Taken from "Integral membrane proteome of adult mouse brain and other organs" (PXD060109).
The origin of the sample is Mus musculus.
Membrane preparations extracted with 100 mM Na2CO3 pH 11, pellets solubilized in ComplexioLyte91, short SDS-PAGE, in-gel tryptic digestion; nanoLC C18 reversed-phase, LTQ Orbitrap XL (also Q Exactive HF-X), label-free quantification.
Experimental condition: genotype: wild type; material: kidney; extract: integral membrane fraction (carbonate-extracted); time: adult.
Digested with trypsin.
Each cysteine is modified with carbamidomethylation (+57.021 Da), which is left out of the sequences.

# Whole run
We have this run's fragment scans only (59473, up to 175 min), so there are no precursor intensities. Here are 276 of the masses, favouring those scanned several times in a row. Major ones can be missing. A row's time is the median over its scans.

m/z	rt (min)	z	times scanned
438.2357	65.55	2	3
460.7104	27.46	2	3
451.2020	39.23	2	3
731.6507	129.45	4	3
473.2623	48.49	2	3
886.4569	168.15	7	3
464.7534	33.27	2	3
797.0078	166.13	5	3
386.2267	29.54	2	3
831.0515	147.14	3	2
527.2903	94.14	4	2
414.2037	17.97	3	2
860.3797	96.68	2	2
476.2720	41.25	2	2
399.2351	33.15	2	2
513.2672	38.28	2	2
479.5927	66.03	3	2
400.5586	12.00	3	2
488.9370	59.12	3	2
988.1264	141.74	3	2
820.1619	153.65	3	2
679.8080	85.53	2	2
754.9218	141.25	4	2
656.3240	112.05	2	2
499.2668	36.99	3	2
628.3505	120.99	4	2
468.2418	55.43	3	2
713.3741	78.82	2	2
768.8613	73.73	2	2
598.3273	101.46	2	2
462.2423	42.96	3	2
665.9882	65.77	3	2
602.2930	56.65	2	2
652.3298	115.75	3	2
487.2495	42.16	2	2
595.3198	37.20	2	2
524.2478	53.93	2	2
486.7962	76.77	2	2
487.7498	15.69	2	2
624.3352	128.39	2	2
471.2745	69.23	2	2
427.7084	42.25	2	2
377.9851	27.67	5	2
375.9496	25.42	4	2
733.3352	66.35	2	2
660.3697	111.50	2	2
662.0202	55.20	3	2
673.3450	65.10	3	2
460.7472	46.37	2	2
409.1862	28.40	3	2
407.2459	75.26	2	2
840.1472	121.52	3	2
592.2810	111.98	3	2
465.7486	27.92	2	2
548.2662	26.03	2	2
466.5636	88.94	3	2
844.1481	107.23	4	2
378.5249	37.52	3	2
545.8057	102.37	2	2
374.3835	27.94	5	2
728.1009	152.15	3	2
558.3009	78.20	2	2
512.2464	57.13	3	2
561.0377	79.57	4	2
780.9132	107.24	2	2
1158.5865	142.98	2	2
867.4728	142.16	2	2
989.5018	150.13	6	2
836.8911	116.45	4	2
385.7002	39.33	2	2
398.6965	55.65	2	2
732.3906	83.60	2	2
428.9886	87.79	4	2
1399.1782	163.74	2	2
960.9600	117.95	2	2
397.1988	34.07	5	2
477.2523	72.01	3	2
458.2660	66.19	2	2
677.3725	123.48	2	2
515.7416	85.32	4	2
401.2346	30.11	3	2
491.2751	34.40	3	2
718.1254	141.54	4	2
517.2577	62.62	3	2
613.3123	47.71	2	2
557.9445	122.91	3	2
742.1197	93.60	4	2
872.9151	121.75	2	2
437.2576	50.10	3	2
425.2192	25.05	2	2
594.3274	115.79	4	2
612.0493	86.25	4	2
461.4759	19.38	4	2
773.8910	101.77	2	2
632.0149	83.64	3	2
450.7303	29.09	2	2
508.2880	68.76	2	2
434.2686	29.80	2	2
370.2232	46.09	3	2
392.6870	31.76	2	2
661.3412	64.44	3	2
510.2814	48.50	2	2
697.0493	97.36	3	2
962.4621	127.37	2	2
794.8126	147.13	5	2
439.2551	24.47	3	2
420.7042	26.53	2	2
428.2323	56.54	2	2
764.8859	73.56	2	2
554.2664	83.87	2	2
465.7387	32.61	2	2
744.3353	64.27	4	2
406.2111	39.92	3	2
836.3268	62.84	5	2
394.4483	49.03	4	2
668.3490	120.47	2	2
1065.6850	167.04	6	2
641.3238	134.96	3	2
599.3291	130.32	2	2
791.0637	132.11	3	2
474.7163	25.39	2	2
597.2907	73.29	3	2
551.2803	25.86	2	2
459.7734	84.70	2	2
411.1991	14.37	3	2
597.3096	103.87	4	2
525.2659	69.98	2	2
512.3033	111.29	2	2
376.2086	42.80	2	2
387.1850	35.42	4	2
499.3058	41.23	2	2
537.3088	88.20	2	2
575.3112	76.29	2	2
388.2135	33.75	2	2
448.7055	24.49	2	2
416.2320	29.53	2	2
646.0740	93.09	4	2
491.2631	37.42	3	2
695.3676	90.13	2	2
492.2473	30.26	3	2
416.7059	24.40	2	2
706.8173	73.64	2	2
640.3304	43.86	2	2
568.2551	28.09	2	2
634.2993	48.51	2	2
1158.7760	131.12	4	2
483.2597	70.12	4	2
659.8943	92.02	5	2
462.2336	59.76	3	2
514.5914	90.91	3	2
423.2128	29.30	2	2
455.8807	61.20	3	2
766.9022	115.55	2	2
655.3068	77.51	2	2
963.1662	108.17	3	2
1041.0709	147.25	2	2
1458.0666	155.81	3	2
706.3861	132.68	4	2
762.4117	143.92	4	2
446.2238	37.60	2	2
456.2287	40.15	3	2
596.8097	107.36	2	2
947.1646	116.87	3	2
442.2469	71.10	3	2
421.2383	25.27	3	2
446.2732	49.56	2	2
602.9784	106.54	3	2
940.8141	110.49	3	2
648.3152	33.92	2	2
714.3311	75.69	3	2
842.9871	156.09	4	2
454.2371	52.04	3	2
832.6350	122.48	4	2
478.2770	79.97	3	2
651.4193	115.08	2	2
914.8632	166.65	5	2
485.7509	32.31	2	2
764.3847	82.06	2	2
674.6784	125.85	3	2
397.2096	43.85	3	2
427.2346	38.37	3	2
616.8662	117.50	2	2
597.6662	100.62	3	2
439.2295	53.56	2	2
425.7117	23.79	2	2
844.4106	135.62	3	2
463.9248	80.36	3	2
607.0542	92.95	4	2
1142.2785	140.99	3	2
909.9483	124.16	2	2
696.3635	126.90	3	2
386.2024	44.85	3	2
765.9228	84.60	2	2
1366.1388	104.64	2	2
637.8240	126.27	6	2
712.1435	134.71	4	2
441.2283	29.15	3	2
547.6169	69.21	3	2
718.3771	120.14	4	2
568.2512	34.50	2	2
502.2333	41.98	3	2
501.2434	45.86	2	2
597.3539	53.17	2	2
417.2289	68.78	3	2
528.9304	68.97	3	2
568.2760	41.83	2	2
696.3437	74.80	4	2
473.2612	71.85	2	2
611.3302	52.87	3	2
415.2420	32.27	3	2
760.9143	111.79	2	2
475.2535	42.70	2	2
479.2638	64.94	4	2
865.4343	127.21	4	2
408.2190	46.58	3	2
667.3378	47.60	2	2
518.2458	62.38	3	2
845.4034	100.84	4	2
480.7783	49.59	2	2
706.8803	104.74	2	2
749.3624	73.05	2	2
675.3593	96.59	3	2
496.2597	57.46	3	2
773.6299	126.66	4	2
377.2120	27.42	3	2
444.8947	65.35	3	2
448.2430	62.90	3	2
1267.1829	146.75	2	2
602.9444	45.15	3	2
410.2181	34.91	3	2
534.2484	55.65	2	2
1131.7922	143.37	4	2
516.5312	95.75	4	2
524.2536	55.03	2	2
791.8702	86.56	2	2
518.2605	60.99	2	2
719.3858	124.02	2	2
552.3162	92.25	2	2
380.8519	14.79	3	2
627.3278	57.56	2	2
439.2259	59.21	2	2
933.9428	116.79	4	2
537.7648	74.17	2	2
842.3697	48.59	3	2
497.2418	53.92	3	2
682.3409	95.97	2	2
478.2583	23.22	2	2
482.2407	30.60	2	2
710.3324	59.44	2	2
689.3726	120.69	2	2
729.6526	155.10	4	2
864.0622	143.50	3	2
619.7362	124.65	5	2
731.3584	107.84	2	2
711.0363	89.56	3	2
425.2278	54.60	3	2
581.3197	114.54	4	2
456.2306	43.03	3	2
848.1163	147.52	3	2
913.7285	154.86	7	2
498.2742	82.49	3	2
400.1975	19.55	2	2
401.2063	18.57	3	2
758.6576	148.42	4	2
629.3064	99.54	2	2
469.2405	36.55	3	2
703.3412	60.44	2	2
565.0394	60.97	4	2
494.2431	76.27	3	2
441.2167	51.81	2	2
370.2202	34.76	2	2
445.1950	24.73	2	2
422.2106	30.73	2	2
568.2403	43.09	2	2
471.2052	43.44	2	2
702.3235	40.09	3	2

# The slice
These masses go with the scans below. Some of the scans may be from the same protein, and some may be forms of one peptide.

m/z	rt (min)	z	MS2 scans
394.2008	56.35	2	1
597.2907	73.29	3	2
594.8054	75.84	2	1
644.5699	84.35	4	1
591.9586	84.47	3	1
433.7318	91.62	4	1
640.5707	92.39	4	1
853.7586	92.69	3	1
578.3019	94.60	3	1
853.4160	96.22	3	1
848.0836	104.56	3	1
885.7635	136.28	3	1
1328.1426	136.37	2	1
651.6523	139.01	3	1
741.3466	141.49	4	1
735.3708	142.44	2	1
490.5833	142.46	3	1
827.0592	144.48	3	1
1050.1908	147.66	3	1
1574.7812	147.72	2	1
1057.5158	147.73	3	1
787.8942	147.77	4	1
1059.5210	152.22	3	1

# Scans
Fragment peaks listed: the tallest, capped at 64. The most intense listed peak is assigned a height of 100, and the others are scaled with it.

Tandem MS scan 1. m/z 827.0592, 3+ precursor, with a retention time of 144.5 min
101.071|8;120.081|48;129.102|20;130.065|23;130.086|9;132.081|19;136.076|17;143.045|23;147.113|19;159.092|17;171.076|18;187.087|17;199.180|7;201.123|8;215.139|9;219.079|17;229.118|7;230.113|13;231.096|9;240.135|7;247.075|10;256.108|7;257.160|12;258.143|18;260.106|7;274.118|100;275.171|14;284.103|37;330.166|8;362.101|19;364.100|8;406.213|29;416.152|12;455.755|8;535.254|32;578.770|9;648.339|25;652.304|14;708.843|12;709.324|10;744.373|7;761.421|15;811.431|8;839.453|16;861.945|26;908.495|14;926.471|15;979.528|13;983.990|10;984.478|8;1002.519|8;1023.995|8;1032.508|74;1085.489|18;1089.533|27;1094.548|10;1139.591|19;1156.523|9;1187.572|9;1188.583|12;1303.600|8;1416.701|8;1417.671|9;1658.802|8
Fragment annotation:
ion	m/z
a2	274.118
y17++	1032.508
Imm-F	120.081
b2-H2O	284.103
y4	535.254
y3	406.213
y18++	1089.533
y14++	861.945
y5	648.339
y1-H2O	129.102
y1	147.113
y2-NH3	258.143
Imm-W	159.092
y15++	926.471
y6	761.421
y2	275.171
y7	908.495
y8	979.528
b3	416.152
y2-H2O	257.160
y9	1094.548
y16++	983.990
y1-NH3	130.086
internal-ID-CO	201.123
Imm-Q	101.071
y17-NH3++	1023.995
internal-MQ	260.106
internal-ID	229.118
internal-PRDFID	744.373
Likeliest peptide: DWNPDEPRDFIDAFLIEMQK
Estimated confidence: 99%

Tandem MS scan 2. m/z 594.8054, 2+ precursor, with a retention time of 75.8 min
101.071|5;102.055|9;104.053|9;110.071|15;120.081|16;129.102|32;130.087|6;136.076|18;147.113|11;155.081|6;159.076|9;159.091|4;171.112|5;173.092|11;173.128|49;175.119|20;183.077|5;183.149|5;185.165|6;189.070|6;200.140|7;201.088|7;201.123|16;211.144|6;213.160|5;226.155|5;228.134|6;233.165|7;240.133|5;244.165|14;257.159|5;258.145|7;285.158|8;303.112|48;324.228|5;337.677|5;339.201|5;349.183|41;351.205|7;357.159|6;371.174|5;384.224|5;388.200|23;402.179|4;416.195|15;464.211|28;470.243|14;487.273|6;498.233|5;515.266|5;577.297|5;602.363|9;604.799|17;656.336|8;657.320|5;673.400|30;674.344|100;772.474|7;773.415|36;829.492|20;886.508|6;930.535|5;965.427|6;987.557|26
Fragment annotation:
ion	m/z
y6	674.344
b3	303.112
y3	349.183
y7	773.415
y4	464.211
a4	388.200
y1	175.119
b4	416.195
Imm-M	104.053
internal-GNI	285.158
y6-H2O	656.336
internal-NI-CO	200.140
b2	189.070
y8	886.508
internal-NI	228.134
internal-PL	211.144
a5	487.273
internal-IV-CO	185.165
internal-GNIV	384.224
b5-NH3	498.233
y6-NH3	657.320
internal-PL-CO	183.149
b5	515.266
y5	577.297
internal-IV	213.160
y6++	337.677
Likeliest peptide: MGNIVPLN[Deamidated]SSR
Estimated confidence: 99%

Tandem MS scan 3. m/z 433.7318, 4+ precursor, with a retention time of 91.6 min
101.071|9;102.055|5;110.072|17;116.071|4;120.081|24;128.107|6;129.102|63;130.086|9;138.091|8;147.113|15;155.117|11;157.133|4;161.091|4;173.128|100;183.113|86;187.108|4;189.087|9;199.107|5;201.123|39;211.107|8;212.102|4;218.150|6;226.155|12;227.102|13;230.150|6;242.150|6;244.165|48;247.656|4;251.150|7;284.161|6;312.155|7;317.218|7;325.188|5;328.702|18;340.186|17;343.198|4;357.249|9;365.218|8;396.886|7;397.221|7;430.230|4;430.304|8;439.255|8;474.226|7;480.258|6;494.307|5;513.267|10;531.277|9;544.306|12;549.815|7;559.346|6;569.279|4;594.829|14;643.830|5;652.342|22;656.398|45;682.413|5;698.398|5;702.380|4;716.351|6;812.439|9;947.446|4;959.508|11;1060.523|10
Fragment annotation:
ion	m/z
y1-H2O	129.102
y2	244.165
a2	201.123
Imm-F	120.081
y11++	652.342
Imm-H	110.072
y1	147.113
y10++	594.829
y9++	544.306
y2-H2O	226.155
y8	959.508
y1-NH3	130.086
y7	812.439
y3	357.249
b2-H2O	211.107
y10+++ 13C	397.221
b3-H2O	312.155
y10+++	396.886
y8++	480.258
y6	698.398
a1	102.055
y11-NH3++	643.830
y4	494.307
y4++	247.656
Likeliest peptide: EVTVDTKFNGFHLPK
Estimated confidence: 99%

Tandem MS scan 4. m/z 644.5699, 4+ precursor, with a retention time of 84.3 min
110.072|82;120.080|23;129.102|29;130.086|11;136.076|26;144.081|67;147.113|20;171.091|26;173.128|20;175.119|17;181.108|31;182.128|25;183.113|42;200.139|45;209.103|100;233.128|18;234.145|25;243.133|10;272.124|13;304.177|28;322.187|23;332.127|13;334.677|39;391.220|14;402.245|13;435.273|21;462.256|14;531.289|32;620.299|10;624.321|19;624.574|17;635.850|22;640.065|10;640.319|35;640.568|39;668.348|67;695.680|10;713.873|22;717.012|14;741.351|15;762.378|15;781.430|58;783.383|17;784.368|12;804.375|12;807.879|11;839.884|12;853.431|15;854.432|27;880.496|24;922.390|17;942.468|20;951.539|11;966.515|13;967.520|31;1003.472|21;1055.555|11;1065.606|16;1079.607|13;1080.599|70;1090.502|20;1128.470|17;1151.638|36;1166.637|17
Fragment annotation:
ion	m/z
Imm-H	110.072
y5	668.348
y6	781.430
a2	200.139
precursor-NH3++++ 13C	640.568
y5++	334.677
precursor-NH3++++	640.319
y4	531.289
Imm-Y	136.076
y7	880.496
y12++	713.873
y20+++	783.383
y10	1166.637
y1	175.119
y6++	391.220
y3	402.245
internal-SM[Oxidation]P	332.127
y8	951.539
precursor-H2O++++	640.065
Likeliest peptide: QVSLSDRESM[Oxidation]PYTNAVIHEVQR
Estimated confidence: 90%
Probable second peptide in the scan: HALIIYDDLSK [z=2] - y1 147.113, b2 209.103, y2 234.145, b3 322.187, b4 435.273, y4 462.256, y7 853.431, y8 966.515

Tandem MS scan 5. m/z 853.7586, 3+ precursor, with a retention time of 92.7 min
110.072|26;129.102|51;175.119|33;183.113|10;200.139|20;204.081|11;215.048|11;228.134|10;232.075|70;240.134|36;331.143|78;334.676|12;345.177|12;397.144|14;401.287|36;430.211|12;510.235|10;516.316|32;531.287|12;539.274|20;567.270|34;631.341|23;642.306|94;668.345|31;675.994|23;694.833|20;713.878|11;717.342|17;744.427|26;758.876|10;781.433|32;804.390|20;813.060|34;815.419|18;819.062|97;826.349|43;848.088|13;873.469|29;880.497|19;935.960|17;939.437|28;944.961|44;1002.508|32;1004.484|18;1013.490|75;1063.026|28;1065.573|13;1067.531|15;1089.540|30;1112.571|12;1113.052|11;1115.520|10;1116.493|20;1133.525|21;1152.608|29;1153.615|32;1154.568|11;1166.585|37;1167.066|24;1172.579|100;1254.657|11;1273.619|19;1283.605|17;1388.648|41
Against scan 4, this peptide measures about 16.00 Da lighter. The peaks in common include scan 4's y1, y4, y5, y5++, y6, y7 and y12++.
Fragment annotation:
ion	m/z
y20++	1166.585
b10++	567.270
y1	175.119
y6	781.433
y5	668.345
Imm-H	110.072
b10	1133.525
a2	200.139
b10-NH3	1116.493
y7	880.497
y9	1065.573
precursor-NH3+++	848.088
y4	531.287
y5++	334.676
y12++	713.878
b2	228.134
b10-H2O	1115.520
Likeliest peptide: QVSLSDRESMPYTNAVIHEVQR
Estimated confidence: 90%

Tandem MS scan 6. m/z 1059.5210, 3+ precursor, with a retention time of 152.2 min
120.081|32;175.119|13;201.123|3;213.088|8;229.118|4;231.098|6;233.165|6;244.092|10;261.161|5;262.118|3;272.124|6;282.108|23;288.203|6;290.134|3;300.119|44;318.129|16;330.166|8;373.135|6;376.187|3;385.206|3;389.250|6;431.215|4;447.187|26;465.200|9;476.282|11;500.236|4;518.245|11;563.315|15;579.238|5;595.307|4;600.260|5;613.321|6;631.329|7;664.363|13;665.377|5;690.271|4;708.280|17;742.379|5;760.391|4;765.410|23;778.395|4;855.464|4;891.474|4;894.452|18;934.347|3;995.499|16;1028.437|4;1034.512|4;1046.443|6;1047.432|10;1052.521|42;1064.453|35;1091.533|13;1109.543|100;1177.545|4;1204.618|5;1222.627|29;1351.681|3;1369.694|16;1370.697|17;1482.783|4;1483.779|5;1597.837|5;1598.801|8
Fragment annotation:
ion	m/z
y11	1109.543
b3-H2O	300.119
y10	1052.521
b9	1064.453
Imm-F	120.081
y12	1222.627
b4-H2O	447.187
y7	765.410
y8	894.452
y13 13C	1370.697
b6	708.280
y9	995.499
y13	1369.694
b3	318.129
y5	563.315
y1	175.119
y6	664.363
y11-H2O	1091.533
y4	476.282
internal-NE	244.092
b9-NH3	1047.432
b4	465.200
b2-H2O	213.088
internal-TLD	330.166
internal-LF-CO	233.165
b9-H2O	1046.443
y2	288.203
y3	389.250
b2	231.098
internal-NEE	373.135
b5	579.238
internal-LF	261.161
y12-H2O	1204.618
y14 13C	1483.779
y10-H2O	1034.512
internal-LD	229.118
b10	1177.545
internal-TTLD	431.215
y14	1482.783
b6-H2O	690.271
b8-NH3	934.347
y13-H2O	1351.681
internal-DLF	376.187
a3	290.134
internal-FN	262.118
internal-IS	201.123
Likeliest peptide: [Formyl]-TTSFNEENLISTTLDLFLGGTETTSSTLR
Estimated confidence: 85%

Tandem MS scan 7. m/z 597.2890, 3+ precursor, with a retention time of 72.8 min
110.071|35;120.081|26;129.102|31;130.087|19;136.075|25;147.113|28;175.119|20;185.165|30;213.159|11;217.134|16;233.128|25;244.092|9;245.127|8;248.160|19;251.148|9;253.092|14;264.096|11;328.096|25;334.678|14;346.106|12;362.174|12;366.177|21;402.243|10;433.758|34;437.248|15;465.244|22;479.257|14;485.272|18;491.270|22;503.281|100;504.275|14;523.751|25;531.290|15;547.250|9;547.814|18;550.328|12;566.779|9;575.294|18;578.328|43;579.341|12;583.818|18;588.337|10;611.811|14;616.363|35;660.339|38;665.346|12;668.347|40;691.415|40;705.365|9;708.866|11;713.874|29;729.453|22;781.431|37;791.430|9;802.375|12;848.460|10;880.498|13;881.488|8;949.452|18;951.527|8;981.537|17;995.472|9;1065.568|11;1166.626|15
Compared with scan 4, this peptide measures about 785.41 Da lighter. Recurring here: scan 4's y4, y5, y5++, y6, y7, y8, y10 and y12++.
Fragment annotation:
ion	m/z
y5	668.347
y6	781.431
Imm-H	110.071
y12++	713.874
Imm-Y	136.075
internal-HEV	366.177
y1	175.119
y10-NH3++	575.294
y10++	583.818
y10	1166.626
y4	531.290
y5++	334.678
y7	880.498
b3-H2O	346.106
y11++	665.346
y9	1065.568
y3	402.243
y12-NH3++	705.365
internal-PYTNA	547.250
y8	951.527
Likeliest peptide: ESM[Oxidation]PYTNAVIHEVQR
Estimated confidence: 99%
Probable second peptide in the scan: VLDHLIPGTTK [z=2] - y1 147.113, b2 213.159, y2 248.160, b4 465.244, y5 503.281, b5 578.328, y6 616.363, b6 691.415, y7 729.453, y9 981.537

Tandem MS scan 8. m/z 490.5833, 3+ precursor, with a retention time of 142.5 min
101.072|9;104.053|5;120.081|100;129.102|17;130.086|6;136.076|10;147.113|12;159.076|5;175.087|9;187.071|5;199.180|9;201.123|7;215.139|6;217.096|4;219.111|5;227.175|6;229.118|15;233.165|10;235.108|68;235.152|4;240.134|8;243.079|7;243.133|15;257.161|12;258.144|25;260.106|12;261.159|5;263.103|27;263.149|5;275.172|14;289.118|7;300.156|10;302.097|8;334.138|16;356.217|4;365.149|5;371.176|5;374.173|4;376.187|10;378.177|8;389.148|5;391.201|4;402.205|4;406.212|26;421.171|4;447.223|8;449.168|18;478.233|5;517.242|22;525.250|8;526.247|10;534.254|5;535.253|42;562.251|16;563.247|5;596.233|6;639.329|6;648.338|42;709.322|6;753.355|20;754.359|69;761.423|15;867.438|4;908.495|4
Against scan 1, this peptide measures about 1009.43 Da lighter. The peaks in common include that scan's y1, y2, y3, y4, y5, y6 and y7.
Fragment annotation:
ion	m/z
Imm-F	120.081
a2	235.108
y4	535.253
y5	648.338
b2	263.103
y3	406.212
y2-NH3	258.144
y4-H2O	517.242
y1-H2O	129.102
internal-DAF	334.138
b5	562.251
y6	761.423
internal-ID	229.118
internal-IE	243.133
y2	275.172
y2-H2O	257.161
internal-MQ	260.106
y1	147.113
b3	376.187
internal-IDA	300.156
internal-FI-CO	233.165
internal-LI-CO	199.180
Imm-Q	101.072
internal-FIDA	447.223
internal-ID-CO	201.123
y1-NH3	130.086
internal-LI	227.175
internal-IE-CO	215.139
b6	709.322
internal-FI	261.159
Imm-M	104.053
internal-DA	187.071
a5	534.254
internal-EMQ	389.148
internal-DA-CO	159.076
internal-AF	219.111
internal-LIE	356.217
internal-IEM	374.173
y7	908.495
Likeliest peptide: DFIDAFLIEMQK
Estimated confidence: 99%

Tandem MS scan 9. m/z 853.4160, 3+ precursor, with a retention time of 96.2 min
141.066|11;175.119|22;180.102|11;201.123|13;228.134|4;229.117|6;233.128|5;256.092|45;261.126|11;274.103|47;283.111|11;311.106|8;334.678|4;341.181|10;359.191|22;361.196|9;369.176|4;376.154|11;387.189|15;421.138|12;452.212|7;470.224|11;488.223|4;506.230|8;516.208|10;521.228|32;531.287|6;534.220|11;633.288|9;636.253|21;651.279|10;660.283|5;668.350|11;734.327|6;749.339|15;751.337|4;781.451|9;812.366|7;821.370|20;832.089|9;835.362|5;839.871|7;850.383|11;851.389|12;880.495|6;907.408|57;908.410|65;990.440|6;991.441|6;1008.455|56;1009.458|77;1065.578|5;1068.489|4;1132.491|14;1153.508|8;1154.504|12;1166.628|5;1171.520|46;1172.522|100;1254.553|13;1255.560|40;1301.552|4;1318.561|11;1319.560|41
Compared with scan 4, this peptide measures about 17.02 Da lighter. Shared peaks include scan 4's y1, y4, y5, y5++, y7 and y10.
Fragment annotation:
ion	m/z
y1	175.119
b10	1132.491
y5	668.350
b15++	839.871
y4	531.287
y7	880.495
y9	1065.578
y10	1166.628
y5++	334.678
b10-CH4SO	1068.489
Likeliest peptide: [Gln->pyro-Glu]-QVSLSDRESM[Oxidation]PYTNAVIHEVQR
Estimated confidence: 90%
Probable second peptide in the scan: GTDIM[Oxidation]YTGTLDCWR [z=2] - b3 274.103, y2 361.196, b4 387.189, y3 521.228, b5 534.220, y4 636.253, y5 749.339, y6 850.383, y7 907.408, y8 1008.455, y9 1171.520, y10 1318.561

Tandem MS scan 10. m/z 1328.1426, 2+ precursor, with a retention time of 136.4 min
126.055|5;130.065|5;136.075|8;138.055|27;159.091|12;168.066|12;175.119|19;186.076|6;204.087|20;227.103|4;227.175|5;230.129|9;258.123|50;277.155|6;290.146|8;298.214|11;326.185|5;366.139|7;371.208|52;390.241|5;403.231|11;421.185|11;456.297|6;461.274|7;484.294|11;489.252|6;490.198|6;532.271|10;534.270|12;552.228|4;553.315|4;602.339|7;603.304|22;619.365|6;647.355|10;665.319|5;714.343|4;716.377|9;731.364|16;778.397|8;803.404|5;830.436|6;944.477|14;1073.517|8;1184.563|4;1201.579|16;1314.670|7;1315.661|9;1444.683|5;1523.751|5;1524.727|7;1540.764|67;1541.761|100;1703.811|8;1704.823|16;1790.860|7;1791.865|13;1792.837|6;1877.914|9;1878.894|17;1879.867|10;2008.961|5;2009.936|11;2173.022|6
Fragment annotation:
ion	m/z
y13 13C	1541.761
y13	1540.764
b3	371.208
b2	258.123
y5	603.304
y1	175.119
y6	731.364
y14 13C	1704.823
y10	1201.579
y8	944.477
y15 13C	1791.865
Imm-W	159.091
y3	403.231
internal-ALL	298.214
b4	484.294
y4	532.271
b5	647.355
a2	230.129
y16	1877.914
y2	290.146
y9	1073.517
y14	1703.811
Imm-Y	136.075
b6	778.397
y15	1790.860
y11	1314.670
internal-ALLY	461.274
internal-LY	277.155
a5	619.365
a4	456.297
y7	830.436
internal-LLY	390.241
internal-LL	227.175
y13-NH3	1523.751
y6-NH3	714.343
internal-PE	227.103
y10-NH3	1184.563
Likeliest peptide: WALLYMSSYPEIQENVQAEIDR
Estimated confidence: 99%

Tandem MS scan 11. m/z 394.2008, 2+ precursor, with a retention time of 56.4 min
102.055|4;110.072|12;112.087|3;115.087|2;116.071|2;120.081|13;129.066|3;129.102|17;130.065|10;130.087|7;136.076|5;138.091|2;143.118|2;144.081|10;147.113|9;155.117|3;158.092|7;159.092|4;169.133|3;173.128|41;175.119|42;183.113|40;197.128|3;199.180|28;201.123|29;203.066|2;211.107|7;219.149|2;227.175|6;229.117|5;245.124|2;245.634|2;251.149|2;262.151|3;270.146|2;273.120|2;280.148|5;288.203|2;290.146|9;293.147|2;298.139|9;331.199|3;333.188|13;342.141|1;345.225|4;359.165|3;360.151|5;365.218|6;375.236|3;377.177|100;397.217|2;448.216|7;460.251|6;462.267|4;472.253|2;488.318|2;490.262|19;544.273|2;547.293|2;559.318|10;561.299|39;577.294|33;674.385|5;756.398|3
Fragment annotation:
ion	m/z
y3	377.177
y1	175.119
internal-SL-CO	173.128
a2	183.113
y5	577.294
internal-SL	201.123
y4	490.262
y2	290.146
b3	298.139
b2	211.107
y1-NH3	158.092
y3-NH3	360.151
y5-H2O++	280.148
Imm-R-NH3	112.087
y3-H2O	359.165
y2-NH3	273.120
internal-SD	203.066
a3	270.146
y4-H2O	472.253
y4++	245.634
Likeliest peptide: [Gln->pyro-Glu]-QVSLSDR
Estimated confidence: 99%

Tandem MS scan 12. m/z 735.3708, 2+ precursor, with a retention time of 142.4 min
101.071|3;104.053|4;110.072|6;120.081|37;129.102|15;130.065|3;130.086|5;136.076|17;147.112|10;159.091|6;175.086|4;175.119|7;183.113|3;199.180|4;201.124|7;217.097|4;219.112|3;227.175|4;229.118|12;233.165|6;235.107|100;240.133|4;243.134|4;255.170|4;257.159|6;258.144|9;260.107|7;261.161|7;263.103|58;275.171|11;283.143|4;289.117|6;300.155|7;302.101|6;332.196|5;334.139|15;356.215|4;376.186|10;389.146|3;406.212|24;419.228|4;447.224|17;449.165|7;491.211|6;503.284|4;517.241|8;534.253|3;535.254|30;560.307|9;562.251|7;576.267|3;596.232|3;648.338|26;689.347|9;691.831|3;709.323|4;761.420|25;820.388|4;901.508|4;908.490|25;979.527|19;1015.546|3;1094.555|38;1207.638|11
Same neutral mass as scan 8, in a different charge state and at about the same time. Recurring here: scan 8's b6, y1, y2, y3, y4, y5, y6 and y7.
Fragment annotation:
ion	m/z
a2	235.107
b2	263.103
y9	1094.555
Imm-F	120.081
y4	535.254
y5	648.338
y6	761.420
y7	908.490
y3	406.212
y8	979.527
internal-FIDA	447.224
y1-H2O	129.102
internal-DAF	334.139
internal-ID	229.118
y2	275.171
y10	1207.638
y1	147.112
b3	376.186
y2-NH3	258.144
y4-H2O	517.241
b5	562.251
internal-ID-CO	201.124
internal-MQ	260.107
internal-IDA	300.155
internal-FI	261.161
internal-FI-CO	233.165
y2-H2O	257.159
b4	491.211
y1-NH3	130.086
internal-AFL	332.196
b6	709.323
internal-LIE	356.215
Imm-M	104.053
internal-IE	243.134
internal-LI	227.175
internal-FLIE	503.284
internal-LI-CO	199.180
internal-AF	219.112
Imm-Q	101.071
a5	534.253
internal-EMQ	389.146
Likeliest peptide: DFIDAFLIEMQK
Estimated confidence: 99%

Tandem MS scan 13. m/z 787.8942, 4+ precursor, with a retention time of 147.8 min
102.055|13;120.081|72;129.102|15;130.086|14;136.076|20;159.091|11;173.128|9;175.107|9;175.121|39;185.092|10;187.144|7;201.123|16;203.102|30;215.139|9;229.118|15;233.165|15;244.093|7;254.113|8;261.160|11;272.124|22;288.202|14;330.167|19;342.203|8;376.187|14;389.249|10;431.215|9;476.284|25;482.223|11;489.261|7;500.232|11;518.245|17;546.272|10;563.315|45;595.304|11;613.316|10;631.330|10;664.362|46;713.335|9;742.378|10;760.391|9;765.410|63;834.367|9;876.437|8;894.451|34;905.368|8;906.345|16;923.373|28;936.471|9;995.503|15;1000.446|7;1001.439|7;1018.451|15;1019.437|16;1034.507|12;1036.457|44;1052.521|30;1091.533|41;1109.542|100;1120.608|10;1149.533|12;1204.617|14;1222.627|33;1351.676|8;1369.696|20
Against scan 6, the neutral mass is about 27.99 Da lighter. Recurring here: that scan's y6, y7, y8, y9, y10, y11, y12 and y13. Moved by the same mass: that scan's b2 to 203.102, b9 to 1036.457, b10 to 1149.533.
Fragment annotation:
ion	m/z
y11	1109.542
Imm-F	120.081
y7	765.410
y6	664.362
y5	563.315
b9	1036.457
y11-H2O	1091.533
y1	175.121
y8	894.451
y12	1222.627
y10	1052.521
b2	203.102
b8	923.373
y4	476.284
b3-H2O	272.124
y13	1369.696
internal-TLD	330.167
y10-NH3++	518.245
b9-NH3	1019.437
internal-IS	201.123
b8-NH3	906.345
y9	995.503
internal-LD	229.118
b9-H2O	1018.451
internal-LF-CO	233.165
y2	288.202
internal-DLF	376.187
y12-H2O	1204.617
Imm-E	102.055
y10-H2O	1034.507
b10	1149.533
internal-LF	261.160
y3	389.249
y11-H2O++	546.272
b2-H2O	185.092
a2	175.107
internal-TTLD	431.215
internal-TL	215.139
internal-IS-CO	173.128
internal-LDL	342.203
y13-H2O	1351.676
b8-H2O	905.368
y8-H2O	876.437
internal-NE	244.093
internal-TL-CO	187.144
Likeliest peptide: TTSFNEENLISTTLDLFLGGTETTSSTLR
Estimated confidence: 99%

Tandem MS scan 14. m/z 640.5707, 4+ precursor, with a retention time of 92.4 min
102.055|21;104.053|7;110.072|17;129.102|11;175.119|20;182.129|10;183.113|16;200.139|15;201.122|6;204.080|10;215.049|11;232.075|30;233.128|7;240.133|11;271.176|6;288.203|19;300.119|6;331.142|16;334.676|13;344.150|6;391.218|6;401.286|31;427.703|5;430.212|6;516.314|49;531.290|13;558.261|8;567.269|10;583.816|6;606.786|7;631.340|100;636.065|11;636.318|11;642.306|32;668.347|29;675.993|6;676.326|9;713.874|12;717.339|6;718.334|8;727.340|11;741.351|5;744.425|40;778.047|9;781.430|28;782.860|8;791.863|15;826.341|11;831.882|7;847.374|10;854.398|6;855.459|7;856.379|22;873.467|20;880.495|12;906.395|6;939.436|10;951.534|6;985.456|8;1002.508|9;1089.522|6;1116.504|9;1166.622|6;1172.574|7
The same neutral mass as scan 5, at another charge and at about the same time. Recurring here: that scan's b10++, y1, y4, y5, y5++, y6, y7 and y12++.
Fragment annotation:
ion	m/z
y5	668.347
y6	781.430
Imm-E	102.055
y1	175.119
Imm-H	110.072
a2	200.139
y4	531.290
y5++	334.676
y7	880.495
y12++	713.874
precursor-H2O++++	636.065
precursor-NH3++++	636.318
b10++	567.269
b10-NH3	1116.504
y20+++	778.047
b10-H2O++	558.261
b9-NH3	985.456
b11-H2O++	606.786
Imm-M	104.053
y10++	583.816
y6++	391.218
y8	951.534
y10	1166.622
Likeliest peptide: QVSLSDRESMPYTNAVIHEVQR
Estimated confidence: 90%

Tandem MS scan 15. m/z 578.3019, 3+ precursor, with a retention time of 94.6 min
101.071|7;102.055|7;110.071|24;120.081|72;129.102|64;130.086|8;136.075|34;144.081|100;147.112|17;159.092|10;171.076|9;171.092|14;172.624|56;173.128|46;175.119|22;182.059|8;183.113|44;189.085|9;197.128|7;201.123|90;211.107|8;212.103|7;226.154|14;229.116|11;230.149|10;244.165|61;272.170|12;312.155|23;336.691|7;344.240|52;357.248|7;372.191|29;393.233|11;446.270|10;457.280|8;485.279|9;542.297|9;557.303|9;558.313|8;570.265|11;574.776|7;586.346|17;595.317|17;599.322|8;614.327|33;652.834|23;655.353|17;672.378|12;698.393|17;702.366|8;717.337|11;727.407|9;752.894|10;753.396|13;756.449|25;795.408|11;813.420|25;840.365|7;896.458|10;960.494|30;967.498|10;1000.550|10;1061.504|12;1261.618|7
Against scan 3, this peptide measures about 0.99 Da heavier. Shared peaks include that scan's y1, y2, y3 and y6. Moved by the same mass, divided by the ion's charge: that scan's y7 to 813.420, y8 to 960.494, y10++ to 595.317, y11++ to 652.834.
Fragment annotation:
ion	m/z
a2	201.123
Imm-F	120.081
y1-H2O	129.102
y2	244.165
y8	960.494
y7	813.420
Imm-H	110.071
b3-H2O	312.155
y11++	652.834
y6	698.393
y1	147.112
y10++	595.317
y2-H2O	226.154
y13++ 13C	753.396
b2	229.116
y13++	752.894
y12++	702.366
b2-H2O	211.107
y1-NH3	130.086
y3	357.248
a1	102.055
Likeliest peptide: EVTVDTKFN[Deamidated]GFHLPK
Estimated confidence: 99%

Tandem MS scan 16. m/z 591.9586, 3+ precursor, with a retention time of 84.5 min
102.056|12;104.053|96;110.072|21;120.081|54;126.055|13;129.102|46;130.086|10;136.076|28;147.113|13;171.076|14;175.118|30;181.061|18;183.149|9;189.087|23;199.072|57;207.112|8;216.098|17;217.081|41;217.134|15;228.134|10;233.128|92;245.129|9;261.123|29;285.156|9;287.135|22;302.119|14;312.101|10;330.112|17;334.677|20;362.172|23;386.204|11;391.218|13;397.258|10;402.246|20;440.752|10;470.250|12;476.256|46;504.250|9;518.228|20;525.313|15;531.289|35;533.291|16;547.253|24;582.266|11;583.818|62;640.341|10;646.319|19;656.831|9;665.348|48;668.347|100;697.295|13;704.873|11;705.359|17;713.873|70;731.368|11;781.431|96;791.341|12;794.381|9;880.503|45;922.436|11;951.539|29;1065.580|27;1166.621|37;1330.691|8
Relative to scan 7, the neutral mass is about 15.99 Da lighter. The peaks in common include scan 7's y6, y7, y8, y9, y10, y10++, y11++ and y12++.
Fragment annotation:
ion	m/z
y5	668.347
y6	781.431
Imm-M	104.053
internal-PY-CO	233.128
y12++	713.873
y10++	583.818
b2-H2O	199.072
y11++	665.348
y12+++	476.256
y7	880.503
b2	217.081
y10	1166.621
y4	531.289
y1	175.118
y8	951.539
internal-PY	261.123
Imm-Y	136.076
y9	1065.580
internal-PYTNA	547.253
a2	189.087
internal-PYT	362.172
internal-TNA	287.135
Imm-H	110.072
y3	402.246
y5++	334.677
internal-PYTNAV	646.319
y12-NH3++	705.359
b3-H2O	330.112
internal-TN	216.098
y9++	533.291
y6++	391.218
a1	102.056
internal-TNAV	386.204
y12-H2O++	704.873
internal-VQ	228.134
y7++	440.752
y11-NH3++	656.831
internal-NAV	285.156
Likeliest peptide: ESMPYTNAVIHEVQR
Estimated confidence: 99%

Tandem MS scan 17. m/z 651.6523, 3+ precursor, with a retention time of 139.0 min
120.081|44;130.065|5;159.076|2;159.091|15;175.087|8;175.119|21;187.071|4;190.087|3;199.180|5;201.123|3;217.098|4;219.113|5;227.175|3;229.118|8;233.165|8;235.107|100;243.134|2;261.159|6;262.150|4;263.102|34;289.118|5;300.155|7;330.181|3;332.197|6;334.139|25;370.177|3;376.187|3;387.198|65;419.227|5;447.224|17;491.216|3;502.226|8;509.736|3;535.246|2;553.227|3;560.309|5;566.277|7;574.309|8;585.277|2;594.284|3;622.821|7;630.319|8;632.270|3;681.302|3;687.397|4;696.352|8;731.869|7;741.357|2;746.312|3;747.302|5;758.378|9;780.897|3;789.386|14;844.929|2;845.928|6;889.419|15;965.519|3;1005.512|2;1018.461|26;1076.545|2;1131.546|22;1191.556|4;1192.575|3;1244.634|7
Relative to scan 8, this peptide measures about 483.21 Da heavier. Recurring here: that scan's b2 and b3. Moved by the same mass: scan 8's y1 to 630.319 (y5 here), y2 to 758.378 (y6 here), y3 to 889.419 (y7 here), y4 to 1018.461 (y8 here), y5 to 1131.546 (y9 here).
Fragment annotation:
ion	m/z
a2	235.107
y3	387.198
Imm-F	120.081
b2	263.102
y8	1018.461
internal-DAF	334.139
y9	1131.546
y1	175.119
internal-FIDA	447.224
y7	889.419
y13++	789.386
y6	758.378
internal-ID	229.118
internal-FI-CO	233.165
y4	502.226
y5	630.319
y11++	696.352
y10	1244.634
y10++	622.821
internal-IDA	300.155
y9++	566.277
y12++	731.869
internal-FI	261.159
internal-AFL	332.197
y14++	845.928
internal-AF	219.113
internal-LI-CO	199.180
internal-DA	187.071
b3	376.187
y8++	509.736
internal-ID-CO	201.123
internal-LI	227.175
b4	491.216
internal-IE	243.134
internal-DA-CO	159.076
y6-NH3	741.357
Likeliest peptide: DFIDAFLIEMQKDPDR
Estimated confidence: 99%

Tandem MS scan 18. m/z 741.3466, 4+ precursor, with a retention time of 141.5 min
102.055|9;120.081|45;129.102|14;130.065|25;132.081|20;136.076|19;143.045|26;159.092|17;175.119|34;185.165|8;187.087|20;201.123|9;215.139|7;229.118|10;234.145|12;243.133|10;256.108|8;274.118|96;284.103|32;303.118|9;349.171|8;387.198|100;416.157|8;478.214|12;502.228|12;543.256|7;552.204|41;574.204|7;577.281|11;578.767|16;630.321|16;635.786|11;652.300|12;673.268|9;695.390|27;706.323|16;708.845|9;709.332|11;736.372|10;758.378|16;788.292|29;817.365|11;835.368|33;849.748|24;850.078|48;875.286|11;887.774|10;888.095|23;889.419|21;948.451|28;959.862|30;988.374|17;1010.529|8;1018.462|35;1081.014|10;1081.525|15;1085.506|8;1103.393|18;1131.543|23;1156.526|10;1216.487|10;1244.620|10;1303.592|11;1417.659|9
Compared with scan 1, the neutral mass is about 483.20 Da heavier. Shared peaks include that scan's b3. Shifted by that mass: that scan's y1 to 630.321 (y5 here), y2 to 758.378 (y6 here), y3 to 889.419 (y7 here), y4 to 1018.462 (y8 here), y5 to 1131.543 (y9 here).
Fragment annotation:
ion	m/z
y3	387.198
a2	274.118
y21+++ 13C	850.078
Imm-F	120.081
y8	1018.462
y1	175.119
b2-H2O	284.103
y21+++	849.748
y9	1131.543
y7	889.419
Imm-W	159.092
y6	758.378
y5	630.321
y4	502.228
internal-IE	243.133
internal-ID	229.118
y10	1244.620
internal-ID-CO	201.123
Imm-E	102.055
b3	416.157
internal-IE-CO	215.139
Likeliest peptide: DWNPDEPRDFIDAFLIEMQKDPDR
Estimated confidence: 90%

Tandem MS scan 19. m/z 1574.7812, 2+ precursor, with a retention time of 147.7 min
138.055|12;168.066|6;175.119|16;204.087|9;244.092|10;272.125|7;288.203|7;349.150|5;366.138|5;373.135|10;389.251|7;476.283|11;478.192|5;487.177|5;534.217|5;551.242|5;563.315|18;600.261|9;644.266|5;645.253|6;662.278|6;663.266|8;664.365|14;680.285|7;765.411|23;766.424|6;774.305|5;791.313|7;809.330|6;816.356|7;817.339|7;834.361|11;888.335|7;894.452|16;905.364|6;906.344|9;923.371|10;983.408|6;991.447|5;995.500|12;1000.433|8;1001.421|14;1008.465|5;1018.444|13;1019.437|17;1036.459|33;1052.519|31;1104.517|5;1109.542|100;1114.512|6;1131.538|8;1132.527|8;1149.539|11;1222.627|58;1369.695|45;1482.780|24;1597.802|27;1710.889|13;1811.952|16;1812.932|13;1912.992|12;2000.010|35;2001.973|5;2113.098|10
Same neutral mass as scan 13, at another charge and at about the same time. Shared peaks include scan 13's y6, y7, y8, y9, y10, y11, y12 and y13.
Fragment annotation:
ion	m/z
y11	1109.542
y12	1222.627
y13	1369.695
y19	2000.010
b9	1036.459
y10	1052.519
y15	1597.802
y14	1482.780
y7	765.411
y5	563.315
b9-NH3	1019.437
y1	175.119
y8	894.452
y17	1811.952
y6	664.365
y16	1710.889
b9-H2O	1018.444
y9	995.500
y18	1912.992
b10	1149.539
y4	476.283
internal-NEE	373.135
internal-NE	244.092
b8	923.371
y20	2113.098
b8-NH3	906.344
b6-NH3	663.266
b10-H2O	1131.538
b3-H2O	272.125
b6	680.285
b7-H2O	791.313
y2	288.203
y3	389.251
b8-H2O	905.364
b6-H2O	662.278
b7	809.330
internal-SFNE	478.192
b5-NH3	534.217
b5	551.242
internal-NEEN	487.177
internal-SFN	349.150
a9	1008.465
Likeliest peptide: TTSFNEENLISTTLDLFLGGTETTSSTLR
Estimated confidence: 99%

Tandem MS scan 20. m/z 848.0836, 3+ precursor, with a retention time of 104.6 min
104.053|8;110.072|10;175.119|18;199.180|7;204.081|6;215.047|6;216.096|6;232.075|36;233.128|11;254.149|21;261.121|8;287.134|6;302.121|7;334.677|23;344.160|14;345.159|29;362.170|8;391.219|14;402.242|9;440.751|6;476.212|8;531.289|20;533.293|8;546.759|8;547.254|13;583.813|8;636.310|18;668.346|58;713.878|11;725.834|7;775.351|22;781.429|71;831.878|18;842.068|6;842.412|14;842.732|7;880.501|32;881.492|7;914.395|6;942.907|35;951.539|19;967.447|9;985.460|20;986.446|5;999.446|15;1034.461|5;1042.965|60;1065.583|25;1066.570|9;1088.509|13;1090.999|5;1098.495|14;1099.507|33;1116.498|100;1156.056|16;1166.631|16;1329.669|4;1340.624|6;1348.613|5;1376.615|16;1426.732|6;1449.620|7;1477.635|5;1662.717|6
Against scan 9, this peptide measures about 16.00 Da lighter. The peaks in common include scan 9's y1, y4, y5, y5++, y7, y9 and y10. Moved by the same mass, divided by the ion's charge: that scan's b10 to 1116.498, b15++ to 831.878.
Fragment annotation:
ion	m/z
b10	1116.498
y6	781.429
y5	668.346
y7	880.501
y9	1065.583
y5++	334.677
b9	985.460
y4	531.289
y8	951.539
y1	175.119
b15++	831.878
b12	1376.615
y10	1166.631
internal-PYT-H2O	344.160
b10-H2O	1098.495
y6++	391.219
precursor-NH3+++	842.412
a10	1088.509
internal-PYTNA	547.254
internal-PY-CO	233.128
y12++	713.878
Imm-H	110.072
y3	402.242
b9-H2O	967.447
y10++	583.813
internal-PYTN	476.212
Imm-M	104.053
internal-PY	261.121
y9++	533.293
internal-PYT	362.170
internal-TN	216.096
y12	1426.732
b15	1662.717
y7++	440.751
internal-TNA	287.134
precursor-H2O+++	842.068
b13	1477.635
a12	1348.613
y11	1329.669
Likeliest peptide: [Gln->pyro-Glu]-QVSLSDRESMPYTNAVIHEVQR
Estimated confidence: 99%

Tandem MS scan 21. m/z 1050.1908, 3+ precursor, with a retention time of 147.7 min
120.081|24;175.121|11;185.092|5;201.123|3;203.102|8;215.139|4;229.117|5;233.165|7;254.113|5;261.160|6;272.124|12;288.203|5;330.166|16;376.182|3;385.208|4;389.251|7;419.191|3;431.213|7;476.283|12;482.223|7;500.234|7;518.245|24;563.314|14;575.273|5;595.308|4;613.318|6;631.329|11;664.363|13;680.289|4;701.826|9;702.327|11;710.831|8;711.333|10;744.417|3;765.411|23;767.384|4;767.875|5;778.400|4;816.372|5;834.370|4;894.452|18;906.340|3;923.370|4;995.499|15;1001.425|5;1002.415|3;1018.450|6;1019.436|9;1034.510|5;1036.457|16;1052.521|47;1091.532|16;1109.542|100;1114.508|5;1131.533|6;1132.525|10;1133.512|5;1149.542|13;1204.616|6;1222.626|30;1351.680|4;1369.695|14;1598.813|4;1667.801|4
The same neutral mass as scan 19, in a different charge state and at about the same time. The peaks in common include scan 19's y6, y7, y8, y9, y10, y11, y12 and y13.
Fragment annotation:
ion	m/z
y11	1109.542
y10	1052.521
y12	1222.626
Imm-F	120.081
y7	765.411
y8	894.452
y11-H2O	1091.532
internal-TLD	330.166
b9	1036.457
y9	995.499
y5	563.314
y13	1369.695
y6	664.363
b10	1149.542
y4	476.283
b3-H2O	272.124
y1	175.121
b10-NH3	1132.525
b9-NH3	1019.436
b2	203.102
internal-LF-CO	233.165
internal-TTLD	431.213
y3	389.251
b9-H2O	1018.450
b10-H2O	1131.533
y12-H2O	1204.616
internal-LF	261.160
y2	288.203
b2-H2O	185.092
y10-H2O	1034.510
internal-LD	229.117
b6	680.289
b8	923.370
internal-TL	215.139
y13-H2O	1351.680
internal-IS	201.123
b4-H2O	419.191
b8-NH3	906.340
Likeliest peptide: TTSFNEENLISTTLDLFLGGTETTSSTLR
Estimated confidence: 99%

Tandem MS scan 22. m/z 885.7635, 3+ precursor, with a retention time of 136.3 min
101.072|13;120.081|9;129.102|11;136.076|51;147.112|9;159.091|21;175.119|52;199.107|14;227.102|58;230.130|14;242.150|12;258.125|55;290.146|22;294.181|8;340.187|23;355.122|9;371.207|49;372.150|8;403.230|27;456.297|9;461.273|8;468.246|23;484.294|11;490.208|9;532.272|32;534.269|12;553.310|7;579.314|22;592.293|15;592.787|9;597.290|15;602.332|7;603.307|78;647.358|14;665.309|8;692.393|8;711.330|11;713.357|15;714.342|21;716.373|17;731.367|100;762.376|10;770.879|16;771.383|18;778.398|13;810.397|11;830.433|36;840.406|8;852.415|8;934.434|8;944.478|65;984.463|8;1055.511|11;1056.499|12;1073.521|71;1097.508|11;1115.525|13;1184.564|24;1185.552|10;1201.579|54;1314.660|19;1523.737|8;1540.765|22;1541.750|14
The same neutral mass as scan 10, in a different charge state and at about the same time. Recurring here: scan 10's y5, y6, y7, y8, y9, y10, y11 and y13.
Fragment annotation:
ion	m/z
y6	731.367
y5	603.307
y9	1073.521
y8	944.478
internal-PE	227.102
b2	258.125
y10	1201.579
y1	175.119
Imm-Y	136.076
b3	371.207
y7	830.433
y4	532.272
y3	403.230
y10-NH3	1184.564
internal-PEI	340.187
internal-PEIQ	468.246
y13	1540.765
y2	290.146
Imm-W	159.091
y6-NH3	714.342
y11	1314.660
y13++ 13C	771.383
y13++	770.879
y10-H2O++	592.293
internal-PEIQE	597.290
y6-H2O	713.357
b5	647.358
internal-PE-CO	199.107
a2	230.130
Imm-Q	101.072
b6	778.398
b9	1115.525
internal-IQ	242.150
y9-NH3	1056.499
b9-H2O	1097.508
b4	484.294
y9-H2O	1055.511
internal-PEIQEN	711.330
y13-NH3++	762.376
a4	456.297
y10-NH3++	592.787
y14++	852.415
internal-QEN	372.150
internal-ALLY	461.273
y13-NH3	1523.737
Likeliest peptide: WALLYMSSYPEIQENVQAEIDR
Estimated confidence: 99%

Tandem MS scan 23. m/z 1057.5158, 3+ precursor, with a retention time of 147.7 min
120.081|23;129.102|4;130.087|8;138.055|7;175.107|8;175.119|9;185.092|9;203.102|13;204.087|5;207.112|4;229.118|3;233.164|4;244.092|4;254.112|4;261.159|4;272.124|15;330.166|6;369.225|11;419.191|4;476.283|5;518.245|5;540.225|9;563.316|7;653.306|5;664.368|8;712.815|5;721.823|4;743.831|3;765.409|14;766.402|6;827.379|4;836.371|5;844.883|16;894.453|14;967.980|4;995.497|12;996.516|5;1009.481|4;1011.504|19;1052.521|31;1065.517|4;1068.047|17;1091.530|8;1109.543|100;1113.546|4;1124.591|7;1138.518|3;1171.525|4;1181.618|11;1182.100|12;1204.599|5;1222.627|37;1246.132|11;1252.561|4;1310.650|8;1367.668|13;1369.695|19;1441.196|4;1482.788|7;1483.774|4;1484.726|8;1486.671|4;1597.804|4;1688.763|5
Relative to scan 21, the neutral mass is about 21.97 Da heavier. Recurring here: that scan's y6, y7, y8, y9, y10, y11, y12 and y13.
Fragment annotation:
ion	m/z
y11	1109.543
y12	1222.627
y10	1052.521
Imm-F	120.081
y13	1369.695
y19++	1011.504
y20++	1068.047
b3-H2O	272.124
y7	765.409
y8	894.453
y25++	1367.668
b2	203.102
y9	995.497
y22++	1181.618
y23++	1246.132
y1	175.119
b2-H2O	185.092
a2	175.107
y24++	1310.650
y27++	1484.726
y6	664.368
y11-H2O	1091.530
y5	563.316
y14	1482.788
y21++	1124.591
b15	1688.763
y10-NH3++	518.245
y4	476.283
internal-LF-CO	233.164
y26++	1441.196
b4-H2O	419.191
internal-LF	261.159
y18++	967.980
internal-NE	244.092
Likeliest peptide: TTSFNEENLISTTLDLFLGGTETTSSTLR, carrying a sodium ion in place of a proton (+21.982 Da) at an undetermined site
Estimated confidence: 90%

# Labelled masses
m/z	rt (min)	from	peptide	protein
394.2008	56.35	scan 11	[Gln->pyro-Glu]-QVSLSDR	Cyp2j5
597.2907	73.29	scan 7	ESM[Oxidation]PYTNAVIHEVQR	Cyp2j5 (or a close relative)
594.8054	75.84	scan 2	MGNIVPLN[Deamidated]SSR	Cyp2j5
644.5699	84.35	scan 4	QVSLSDRESM[Oxidation]PYTNAVIHEVQR	Cyp2j5
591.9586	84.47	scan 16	ESMPYTNAVIHEVQR	Cyp2j5 (or a close relative)
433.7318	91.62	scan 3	EVTVDTKFNGFHLPK	Cyp2j5
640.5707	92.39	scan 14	QVSLSDRESMPYTNAVIHEVQR	Cyp2j5
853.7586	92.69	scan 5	QVSLSDRESMPYTNAVIHEVQR	Cyp2j5
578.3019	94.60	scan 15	EVTVDTKFN[Deamidated]GFHLPK	Cyp2j5
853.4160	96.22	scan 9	[Gln->pyro-Glu]-QVSLSDRESM[Oxidation]PYTNAVIHEVQR	Cyp2j5
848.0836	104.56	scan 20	[Gln->pyro-Glu]-QVSLSDRESMPYTNAVIHEVQR	Cyp2j5
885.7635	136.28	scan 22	WALLYMSSYPEIQENVQAEIDR	Cyp2j5
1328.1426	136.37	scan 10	WALLYMSSYPEIQENVQAEIDR	Cyp2j5
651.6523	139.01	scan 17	DFIDAFLIEMQKDPDR	Cyp2j5
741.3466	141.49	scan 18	DWNPDEPRDFIDAFLIEMQKDPDR	Cyp2j5
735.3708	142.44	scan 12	DFIDAFLIEMQK	Cyp2j5
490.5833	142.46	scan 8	DFIDAFLIEMQK	Cyp2j5
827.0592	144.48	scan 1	DWNPDEPRDFIDAFLIEMQK	Cyp2j5
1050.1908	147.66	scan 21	TTSFNEENLISTTLDLFLGGTETTSSTLR	Cyp2j5
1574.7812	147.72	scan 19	TTSFNEENLISTTLDLFLGGTETTSSTLR	Cyp2j5
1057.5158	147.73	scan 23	TTSFNEENLISTTLDLFLGGTETTSSTLR + a sodium ion in place of a proton (+21.982 Da) (site open)	Cyp2j5
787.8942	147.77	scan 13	TTSFNEENLISTTLDLFLGGTETTSSTLR	Cyp2j5
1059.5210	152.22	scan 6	[Formyl]-TTSFNEENLISTTLDLFLGGTETTSSTLR	Cyp2j5

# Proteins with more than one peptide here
- Scans 1, 2, 3, 4, 5, 6, 7, 8, 9, 10, 11, 12, 13, 14, 15, 16, 17, 18, 19, 20, 21, 22 and 23: 11 peptides of Cytochrome P450 2J5 (Cyp2j5, O54749). These scans cover residues 268-342 and 349-396 of its 501 residues. 1 of the peptides could also come from a close relative.